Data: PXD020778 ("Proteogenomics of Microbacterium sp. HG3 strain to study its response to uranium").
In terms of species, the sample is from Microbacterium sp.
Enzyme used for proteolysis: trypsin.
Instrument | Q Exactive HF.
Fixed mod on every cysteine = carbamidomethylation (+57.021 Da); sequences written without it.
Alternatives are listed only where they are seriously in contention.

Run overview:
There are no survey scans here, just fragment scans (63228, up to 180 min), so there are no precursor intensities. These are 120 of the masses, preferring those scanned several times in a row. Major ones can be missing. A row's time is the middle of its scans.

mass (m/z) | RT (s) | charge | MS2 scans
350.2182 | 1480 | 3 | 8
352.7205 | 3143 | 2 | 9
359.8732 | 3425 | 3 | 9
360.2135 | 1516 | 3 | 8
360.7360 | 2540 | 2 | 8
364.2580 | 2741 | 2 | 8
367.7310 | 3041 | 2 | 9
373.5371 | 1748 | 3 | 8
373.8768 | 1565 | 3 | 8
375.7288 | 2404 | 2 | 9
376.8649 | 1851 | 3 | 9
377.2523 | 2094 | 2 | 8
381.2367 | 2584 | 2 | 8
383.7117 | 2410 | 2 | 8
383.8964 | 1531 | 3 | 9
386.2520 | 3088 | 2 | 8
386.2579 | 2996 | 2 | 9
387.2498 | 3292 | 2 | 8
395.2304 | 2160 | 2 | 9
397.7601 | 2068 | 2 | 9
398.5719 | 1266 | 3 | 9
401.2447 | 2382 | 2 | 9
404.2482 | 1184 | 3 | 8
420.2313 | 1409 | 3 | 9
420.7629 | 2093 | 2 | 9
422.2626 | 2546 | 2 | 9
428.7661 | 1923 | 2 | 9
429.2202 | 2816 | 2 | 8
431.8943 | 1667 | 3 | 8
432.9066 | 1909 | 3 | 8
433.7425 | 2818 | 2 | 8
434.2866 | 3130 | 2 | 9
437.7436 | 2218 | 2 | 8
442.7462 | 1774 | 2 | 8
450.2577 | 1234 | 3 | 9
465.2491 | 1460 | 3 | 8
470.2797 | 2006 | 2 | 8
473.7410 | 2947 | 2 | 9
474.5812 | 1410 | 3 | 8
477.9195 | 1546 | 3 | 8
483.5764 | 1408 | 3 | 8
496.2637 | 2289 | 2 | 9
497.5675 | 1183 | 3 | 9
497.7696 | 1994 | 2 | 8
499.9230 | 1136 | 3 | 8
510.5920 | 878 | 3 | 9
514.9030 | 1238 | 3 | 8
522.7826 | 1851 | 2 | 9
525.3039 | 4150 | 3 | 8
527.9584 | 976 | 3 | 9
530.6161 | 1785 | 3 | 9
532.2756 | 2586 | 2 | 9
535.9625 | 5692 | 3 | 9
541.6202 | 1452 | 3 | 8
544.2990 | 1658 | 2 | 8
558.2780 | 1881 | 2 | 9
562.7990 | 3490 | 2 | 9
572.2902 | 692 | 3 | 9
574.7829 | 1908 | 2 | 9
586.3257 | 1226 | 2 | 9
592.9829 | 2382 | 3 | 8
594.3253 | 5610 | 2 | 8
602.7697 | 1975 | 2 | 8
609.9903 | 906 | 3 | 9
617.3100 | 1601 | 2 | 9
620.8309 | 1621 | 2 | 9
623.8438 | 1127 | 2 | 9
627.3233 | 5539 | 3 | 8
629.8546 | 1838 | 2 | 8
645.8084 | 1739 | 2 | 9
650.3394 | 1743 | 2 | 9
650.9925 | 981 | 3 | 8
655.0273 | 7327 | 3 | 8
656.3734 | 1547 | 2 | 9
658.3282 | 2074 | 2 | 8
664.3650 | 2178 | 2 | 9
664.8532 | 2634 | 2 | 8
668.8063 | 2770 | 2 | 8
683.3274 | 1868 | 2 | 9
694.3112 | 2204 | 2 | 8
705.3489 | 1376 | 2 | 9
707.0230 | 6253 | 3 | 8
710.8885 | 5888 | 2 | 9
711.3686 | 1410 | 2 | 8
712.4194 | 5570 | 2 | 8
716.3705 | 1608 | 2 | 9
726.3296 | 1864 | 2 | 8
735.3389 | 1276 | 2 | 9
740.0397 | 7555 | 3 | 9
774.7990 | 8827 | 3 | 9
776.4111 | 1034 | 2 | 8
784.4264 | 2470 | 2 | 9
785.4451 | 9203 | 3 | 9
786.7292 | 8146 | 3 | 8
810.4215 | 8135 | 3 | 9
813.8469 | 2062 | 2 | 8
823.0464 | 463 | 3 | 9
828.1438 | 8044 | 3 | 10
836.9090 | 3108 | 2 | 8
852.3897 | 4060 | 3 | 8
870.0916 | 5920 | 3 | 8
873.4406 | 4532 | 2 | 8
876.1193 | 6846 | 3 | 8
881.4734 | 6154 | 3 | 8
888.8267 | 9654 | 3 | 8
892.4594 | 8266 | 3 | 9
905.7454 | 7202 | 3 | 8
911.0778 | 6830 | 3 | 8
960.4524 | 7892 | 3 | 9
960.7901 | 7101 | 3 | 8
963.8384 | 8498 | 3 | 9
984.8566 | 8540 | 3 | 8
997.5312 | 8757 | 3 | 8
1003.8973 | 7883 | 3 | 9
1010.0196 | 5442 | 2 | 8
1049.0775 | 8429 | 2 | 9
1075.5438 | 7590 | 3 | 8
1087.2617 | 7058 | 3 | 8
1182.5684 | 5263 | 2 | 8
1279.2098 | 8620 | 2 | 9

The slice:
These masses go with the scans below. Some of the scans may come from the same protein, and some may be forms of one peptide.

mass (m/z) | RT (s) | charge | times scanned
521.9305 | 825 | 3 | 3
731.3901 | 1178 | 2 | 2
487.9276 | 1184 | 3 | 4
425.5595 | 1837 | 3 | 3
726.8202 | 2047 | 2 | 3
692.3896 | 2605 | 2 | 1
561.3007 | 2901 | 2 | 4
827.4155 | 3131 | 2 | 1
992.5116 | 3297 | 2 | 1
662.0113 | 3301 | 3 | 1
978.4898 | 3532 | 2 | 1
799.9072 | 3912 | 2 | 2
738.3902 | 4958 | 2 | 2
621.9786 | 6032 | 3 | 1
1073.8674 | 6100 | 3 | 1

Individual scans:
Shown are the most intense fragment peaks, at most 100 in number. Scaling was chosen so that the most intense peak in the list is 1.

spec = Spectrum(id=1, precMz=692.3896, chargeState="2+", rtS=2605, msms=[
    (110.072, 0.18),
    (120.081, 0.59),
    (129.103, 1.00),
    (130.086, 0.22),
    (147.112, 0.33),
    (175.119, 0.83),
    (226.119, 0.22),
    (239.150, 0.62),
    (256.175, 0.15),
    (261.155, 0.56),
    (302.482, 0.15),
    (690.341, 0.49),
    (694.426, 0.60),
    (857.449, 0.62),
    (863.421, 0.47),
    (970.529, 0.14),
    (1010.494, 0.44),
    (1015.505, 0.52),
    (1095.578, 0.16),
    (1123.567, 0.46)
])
Best candidate: VRIPLDEVESAR
Match confidence: good
Fragment assignments: [(175.119, "y1"), (239.150, "b2-NH3"), (256.175, "b2"), (690.341, "y6"), (694.426, "b6"), (1015.505, "y9")]

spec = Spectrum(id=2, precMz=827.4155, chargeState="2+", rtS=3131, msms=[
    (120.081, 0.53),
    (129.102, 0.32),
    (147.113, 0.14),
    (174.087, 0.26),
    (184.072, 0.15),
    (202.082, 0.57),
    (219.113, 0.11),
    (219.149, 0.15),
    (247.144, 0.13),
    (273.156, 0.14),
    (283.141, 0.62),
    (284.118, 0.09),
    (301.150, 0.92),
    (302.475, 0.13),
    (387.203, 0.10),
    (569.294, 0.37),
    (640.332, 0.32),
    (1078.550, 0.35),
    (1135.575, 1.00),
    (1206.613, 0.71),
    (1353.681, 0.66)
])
Best candidate: NSVFAGPNNIAYSATK
Match confidence: firm
Fragment assignments: [(120.081, "F immonium"), (129.102, "y1-H2O"), (147.113, "y1"), (174.087, "a2"), (184.072, "b2-H2O"), (202.082, "b2"), (219.113, "internal FA"), (219.149, "internal VF-CO"), (247.144, "internal VF"), (273.156, "a3"), (283.141, "b3-H2O"), (301.150, "b3"), (569.294, "y5"), (640.332, "y6"), (1078.550, "y10"), (1135.575, "y11"), (1206.613, "y12"), (1353.681, "y13")]

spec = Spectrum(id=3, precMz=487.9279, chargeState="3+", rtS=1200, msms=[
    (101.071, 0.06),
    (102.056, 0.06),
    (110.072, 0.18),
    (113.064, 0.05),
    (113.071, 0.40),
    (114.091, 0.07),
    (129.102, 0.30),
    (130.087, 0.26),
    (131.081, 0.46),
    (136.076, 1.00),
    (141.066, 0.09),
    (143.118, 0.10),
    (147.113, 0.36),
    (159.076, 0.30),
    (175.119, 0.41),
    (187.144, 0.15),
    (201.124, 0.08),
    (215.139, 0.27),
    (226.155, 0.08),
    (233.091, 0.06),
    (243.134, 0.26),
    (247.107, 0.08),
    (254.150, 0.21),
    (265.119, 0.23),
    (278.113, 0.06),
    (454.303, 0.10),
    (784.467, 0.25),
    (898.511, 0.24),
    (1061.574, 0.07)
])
Best candidate: GTLEYNSSRPPIK
Match confidence: firm
Fragment assignments: [(102.056, "E immonium"), (129.102, "y1-H2O"), (130.087, "y1-NH3"), (131.081, "a2"), (136.076, "Y immonium"), (141.066, "b2-H2O"), (147.113, "y1"), (159.076, "b2"), (187.144, "internal TL-CO"), (215.139, "internal TL"), (243.134, "internal LE"), (254.150, "b3-H2O"), (278.113, "internal YN"), (454.303, "y4"), (784.467, "y7"), (898.511, "y8"), (1061.574, "y9")]

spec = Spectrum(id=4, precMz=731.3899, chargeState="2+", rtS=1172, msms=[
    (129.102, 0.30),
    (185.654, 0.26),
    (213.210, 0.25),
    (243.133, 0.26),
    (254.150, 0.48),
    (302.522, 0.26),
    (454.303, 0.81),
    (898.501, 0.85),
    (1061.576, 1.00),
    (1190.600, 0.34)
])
Same neutral mass as scan 3, in a different charge state and at about the same time. Recurring here: scan 3's y4, y8 and y9.
Best candidate: GTLEYNSSRPPIK
Match confidence: good
Fragment assignments: [(129.102, "y1-H2O"), (243.133, "internal LE"), (254.150, "b3-H2O"), (454.303, "y4"), (898.501, "y8"), (1061.576, "y9"), (1190.600, "y10")]

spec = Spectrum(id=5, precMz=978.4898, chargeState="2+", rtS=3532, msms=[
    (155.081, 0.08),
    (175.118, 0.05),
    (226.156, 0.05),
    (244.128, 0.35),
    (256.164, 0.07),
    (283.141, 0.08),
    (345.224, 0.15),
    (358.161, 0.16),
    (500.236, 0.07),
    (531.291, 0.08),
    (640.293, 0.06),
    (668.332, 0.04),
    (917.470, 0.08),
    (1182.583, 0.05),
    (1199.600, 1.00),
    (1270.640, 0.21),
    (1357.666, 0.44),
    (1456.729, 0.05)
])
Best candidate: AALEDVSAPNAGLTDADAVR
Match confidence: good
Fragment assignments: [(175.118, "y1"), (256.164, "b3"), (283.141, "internal APN"), (345.224, "y3"), (358.161, "internal LED"), (500.236, "b5"), (531.291, "y5"), (668.332, "b7-H2O"), (917.470, "y9"), (1182.583, "y12-NH3"), (1199.600, "y12"), (1270.640, "y13"), (1357.666, "y14"), (1456.729, "y15")]

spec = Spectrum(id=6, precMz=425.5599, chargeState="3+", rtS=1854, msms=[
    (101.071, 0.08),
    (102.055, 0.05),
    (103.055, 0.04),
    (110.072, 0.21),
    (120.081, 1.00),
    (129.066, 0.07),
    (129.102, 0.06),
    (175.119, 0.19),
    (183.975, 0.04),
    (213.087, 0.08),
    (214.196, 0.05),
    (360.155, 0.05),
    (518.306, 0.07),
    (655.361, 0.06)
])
Best candidate: FPDFIHSQKR
Match confidence: good
Fragment assignments: [(101.071, "Q immonium"), (110.072, "H immonium"), (120.081, "F immonium"), (175.119, "y1"), (213.087, "internal PD"), (360.155, "b3"), (518.306, "y4"), (655.361, "y5")]

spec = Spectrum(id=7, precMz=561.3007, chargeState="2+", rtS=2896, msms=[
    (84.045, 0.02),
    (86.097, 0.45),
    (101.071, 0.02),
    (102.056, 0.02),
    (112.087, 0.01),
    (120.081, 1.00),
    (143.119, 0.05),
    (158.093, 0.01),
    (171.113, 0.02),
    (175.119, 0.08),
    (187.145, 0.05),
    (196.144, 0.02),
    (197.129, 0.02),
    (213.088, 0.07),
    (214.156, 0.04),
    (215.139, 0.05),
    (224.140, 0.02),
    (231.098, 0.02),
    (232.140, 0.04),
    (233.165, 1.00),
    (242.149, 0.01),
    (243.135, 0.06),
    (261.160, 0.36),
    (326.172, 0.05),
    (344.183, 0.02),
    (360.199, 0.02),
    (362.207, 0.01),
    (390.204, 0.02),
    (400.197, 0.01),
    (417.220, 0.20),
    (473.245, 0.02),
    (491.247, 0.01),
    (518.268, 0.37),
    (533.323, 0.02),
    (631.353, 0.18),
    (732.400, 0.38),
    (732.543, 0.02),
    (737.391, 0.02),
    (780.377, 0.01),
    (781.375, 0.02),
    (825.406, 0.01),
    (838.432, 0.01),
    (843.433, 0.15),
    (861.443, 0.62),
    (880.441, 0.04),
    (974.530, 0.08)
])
Best candidate: FLETLTGQGR
Match confidence: firm
Fragment assignments: [(84.045, "E-H2O immonium"), (86.097, "L/I immonium"), (101.071, "Q immonium"), (102.056, "E immonium"), (112.087, "R-NH3 immonium"), (120.081, "F immonium"), (158.093, "y1-NH3"), (175.119, "y1"), (187.145, "internal TL-CO"), (197.129, "internal TL-H2O"), (213.088, "internal ET-H2O"), (215.139, "internal TL"), (231.098, "internal ET"), (232.140, "y2"), (233.165, "a2"), (243.135, "internal LE"), (261.160, "b2"), (326.172, "internal LET-H2O"), (344.183, "internal LET"), (360.199, "y3"), (362.207, "a3"), (390.204, "b3"), (400.197, "y4-NH3"), (417.220, "y4"), (473.245, "b4-H2O"), (491.247, "b4"), (518.268, "y5"), (631.353, "y6"), (732.400, "y7"), (843.433, "y8-H2O"), (861.443, "y8"), (974.530, "y9")]

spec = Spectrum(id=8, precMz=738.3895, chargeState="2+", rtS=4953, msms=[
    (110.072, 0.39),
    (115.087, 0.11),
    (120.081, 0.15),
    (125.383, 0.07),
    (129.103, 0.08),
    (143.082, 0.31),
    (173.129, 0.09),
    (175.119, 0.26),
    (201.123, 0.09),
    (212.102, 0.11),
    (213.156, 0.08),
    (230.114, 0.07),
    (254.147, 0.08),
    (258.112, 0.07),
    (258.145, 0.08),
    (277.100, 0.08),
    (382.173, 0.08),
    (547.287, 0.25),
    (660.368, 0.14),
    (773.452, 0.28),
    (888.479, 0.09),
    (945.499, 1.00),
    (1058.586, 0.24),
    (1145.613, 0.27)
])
Best candidate: AASTSIGDLLGEVSR
Match confidence: firm
Fragment assignments: [(115.087, "a2"), (143.082, "b2"), (173.129, "internal SI-CO"), (175.119, "y1"), (201.123, "internal SI"), (212.102, "b3-H2O"), (230.114, "b3"), (258.145, "internal SIG"), (547.287, "y5"), (660.368, "y6"), (773.452, "y7"), (888.479, "y8"), (945.499, "y9"), (1058.586, "y10"), (1145.613, "y11")]

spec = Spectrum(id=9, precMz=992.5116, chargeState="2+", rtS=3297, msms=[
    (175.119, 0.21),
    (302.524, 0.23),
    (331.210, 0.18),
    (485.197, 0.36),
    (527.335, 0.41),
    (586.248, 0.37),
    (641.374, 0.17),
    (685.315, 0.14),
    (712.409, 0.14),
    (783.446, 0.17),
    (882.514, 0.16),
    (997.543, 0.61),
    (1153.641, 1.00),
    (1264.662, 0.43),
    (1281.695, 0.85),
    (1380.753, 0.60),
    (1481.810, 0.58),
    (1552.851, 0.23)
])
Best candidate: SDAGTATVQGVDVAANPVGVR
Match confidence: firm
Fragment assignments: [(175.119, "y1"), (331.210, "y3"), (485.197, "b6-H2O"), (527.335, "y5"), (586.248, "b7-H2O"), (641.374, "y6"), (685.315, "b8-H2O"), (712.409, "y7"), (783.446, "y8"), (882.514, "y9"), (997.543, "y10"), (1153.641, "y12"), (1264.662, "y13-NH3"), (1281.695, "y13"), (1380.753, "y14"), (1481.810, "y15"), (1552.851, "y16")]

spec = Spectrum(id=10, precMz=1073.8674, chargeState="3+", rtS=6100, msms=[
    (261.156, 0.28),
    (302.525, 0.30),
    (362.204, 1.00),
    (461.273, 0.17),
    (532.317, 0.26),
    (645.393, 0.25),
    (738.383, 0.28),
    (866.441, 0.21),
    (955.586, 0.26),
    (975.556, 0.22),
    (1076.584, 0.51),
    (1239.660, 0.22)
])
Best candidate: AGQPAELAGAYVYLASDESSYTSGSVIAVTGGK
Match confidence: good
Fragment assignments: [(261.156, "y3"), (362.204, "y4"), (461.273, "y5"), (532.317, "y6"), (645.393, "y7"), (738.383, "b8"), (866.441, "b10"), (975.556, "y11"), (1076.584, "y12"), (1239.660, "y13")]

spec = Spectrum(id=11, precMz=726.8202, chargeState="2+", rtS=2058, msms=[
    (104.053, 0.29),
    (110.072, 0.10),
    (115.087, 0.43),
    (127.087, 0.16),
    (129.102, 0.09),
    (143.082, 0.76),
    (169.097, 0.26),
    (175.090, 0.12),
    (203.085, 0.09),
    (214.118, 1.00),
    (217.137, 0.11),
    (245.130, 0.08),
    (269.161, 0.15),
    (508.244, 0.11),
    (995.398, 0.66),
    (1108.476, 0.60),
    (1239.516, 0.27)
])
Best candidate: AAAMLDDQQ(deam)MTEK
Match confidence: tentative
Not ruled out: AAAMLDDQ(deam)QMTEK (tentative)
Fragment assignments, assuming the first: [(104.053, "M immonium"), (115.087, "a2"), (129.102, "y1-H2O"), (143.082, "b2"), (175.090, "internal AM-CO"), (203.085, "internal AM"), (214.118, "b3"), (217.137, "internal ML-CO"), (245.130, "internal ML"), (508.244, "y4"), (995.398, "y8"), (1108.476, "y9"), (1239.516, "y10")]

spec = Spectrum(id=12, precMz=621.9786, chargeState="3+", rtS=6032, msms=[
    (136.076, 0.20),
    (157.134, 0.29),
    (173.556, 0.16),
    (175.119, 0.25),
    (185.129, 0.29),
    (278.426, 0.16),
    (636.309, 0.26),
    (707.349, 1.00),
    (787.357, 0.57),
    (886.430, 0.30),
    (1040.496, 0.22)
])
Best candidate: DRTLDDAVATVAAEFGGR
Match confidence: good
Fragment assignments: [(175.119, "y1"), (636.309, "y6"), (707.349, "y7"), (787.357, "b7"), (886.430, "b8"), (1040.496, "b10-H2O")]

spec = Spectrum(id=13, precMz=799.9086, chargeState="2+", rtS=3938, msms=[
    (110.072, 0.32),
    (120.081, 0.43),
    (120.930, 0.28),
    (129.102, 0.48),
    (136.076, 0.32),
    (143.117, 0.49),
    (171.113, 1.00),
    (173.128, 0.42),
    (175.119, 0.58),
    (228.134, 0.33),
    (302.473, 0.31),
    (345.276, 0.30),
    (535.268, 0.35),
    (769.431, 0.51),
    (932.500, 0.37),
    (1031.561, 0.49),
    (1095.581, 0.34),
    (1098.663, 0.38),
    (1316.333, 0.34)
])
Best candidate: VAGEFYVNAINVM(ox)R
Match confidence: good
Fragment assignments: [(120.081, "F immonium"), (136.076, "Y immonium"), (143.117, "a2"), (171.113, "b2"), (175.119, "y1"), (228.134, "b3"), (535.268, "y4"), (769.431, "y7-CH4SO"), (932.500, "y8"), (1031.561, "y9-CH4SO")]

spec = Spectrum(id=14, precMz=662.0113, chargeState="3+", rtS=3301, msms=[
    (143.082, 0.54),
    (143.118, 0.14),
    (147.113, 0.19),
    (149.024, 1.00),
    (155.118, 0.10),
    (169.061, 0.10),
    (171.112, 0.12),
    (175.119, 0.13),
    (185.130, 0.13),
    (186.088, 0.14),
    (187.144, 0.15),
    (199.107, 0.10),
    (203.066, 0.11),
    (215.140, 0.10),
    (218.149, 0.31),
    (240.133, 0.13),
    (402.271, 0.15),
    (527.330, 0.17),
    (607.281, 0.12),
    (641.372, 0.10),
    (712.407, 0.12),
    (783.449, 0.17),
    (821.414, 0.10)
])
The same neutral mass as scan 9, at another charge and at about the same time. Shared peaks include scan 9's y1, y5, y6, y7 and y8.
Best candidate: SDAGTATVQGVDVAANPVGVR
Match confidence: good
Fragment assignments: [(175.119, "y1"), (203.066, "b2"), (527.330, "y5"), (641.372, "y6"), (712.407, "y7"), (783.449, "y8")]

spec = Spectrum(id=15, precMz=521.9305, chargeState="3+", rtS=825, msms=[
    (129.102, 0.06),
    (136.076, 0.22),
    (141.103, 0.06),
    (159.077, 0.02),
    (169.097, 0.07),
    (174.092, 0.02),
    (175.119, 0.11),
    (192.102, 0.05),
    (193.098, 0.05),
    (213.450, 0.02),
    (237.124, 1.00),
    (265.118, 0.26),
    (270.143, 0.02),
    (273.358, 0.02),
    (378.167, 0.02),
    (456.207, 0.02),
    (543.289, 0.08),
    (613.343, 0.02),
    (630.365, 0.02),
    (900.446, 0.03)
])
Best candidate: TYVDPATGEPTTRR
Match confidence: good
Fragment assignments: [(136.076, "Y immonium"), (141.103, "internal PA-CO"), (159.077, "internal TG"), (169.097, "internal PA"), (175.119, "y1"), (237.124, "a2"), (265.118, "b2"), (270.143, "internal PAT"), (378.167, "internal YVD"), (456.207, "internal PATGE"), (543.289, "y10++"), (613.343, "y5-NH3"), (630.365, "y5"), (900.446, "y8-NH3")]

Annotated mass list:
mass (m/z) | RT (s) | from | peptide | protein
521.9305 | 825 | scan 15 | TYVDPATGEPTTRR | -
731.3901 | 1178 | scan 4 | GTLEYNSSRPPIK | -
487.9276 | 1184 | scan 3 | GTLEYNSSRPPIK | -
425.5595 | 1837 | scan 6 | FPDFIHSQKR | Catalase (A0ACD4B5A3)
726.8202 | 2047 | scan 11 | AAAMLDDQQ(deam)MTEK (site uncertain) | -
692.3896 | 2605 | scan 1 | VRIPLDEVESAR | -
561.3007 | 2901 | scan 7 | FLETLTGQGR | Catalase (A0ACD4B5A3)
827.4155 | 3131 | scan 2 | NSVFAGPNNIAYSATK | Short-chain dehydrogenase (A0A147F878)
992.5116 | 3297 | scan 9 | SDAGTATVQGVDVAANPVGVR | -
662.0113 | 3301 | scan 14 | SDAGTATVQGVDVAANPVGVR | -
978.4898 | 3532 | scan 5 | AALEDVSAPNAGLTDADAVR | -
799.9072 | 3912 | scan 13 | VAGEFYVNAINVM(ox)R | Short-chain dehydrogenase (A0A147F878)
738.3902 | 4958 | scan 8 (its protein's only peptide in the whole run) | AASTSIGDLLGEVSR | Transporter (A0A4Y4BEI5) (rests on one peptide)
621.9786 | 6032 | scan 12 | DRTLDDAVATVAAEFGGR | -
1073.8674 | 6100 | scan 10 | AGQPAELAGAYVYLASDESSYTSGSVIAVTGGK | -

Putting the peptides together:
- Scans 2 and 13: 2 peptides of Short-chain dehydrogenase (RSA3_08345, A0A147F878, Microbacterium testaceum). These scans cover residues 366-379 and 557-572 of its 678 residues.
- Scans 6 and 7: 2 peptides of Catalase (NMQ05_17620, A0ACD4B5A3, Microbacterium maritypicum). These scans cover residues 139-148 and 444-453 of its 483 residues.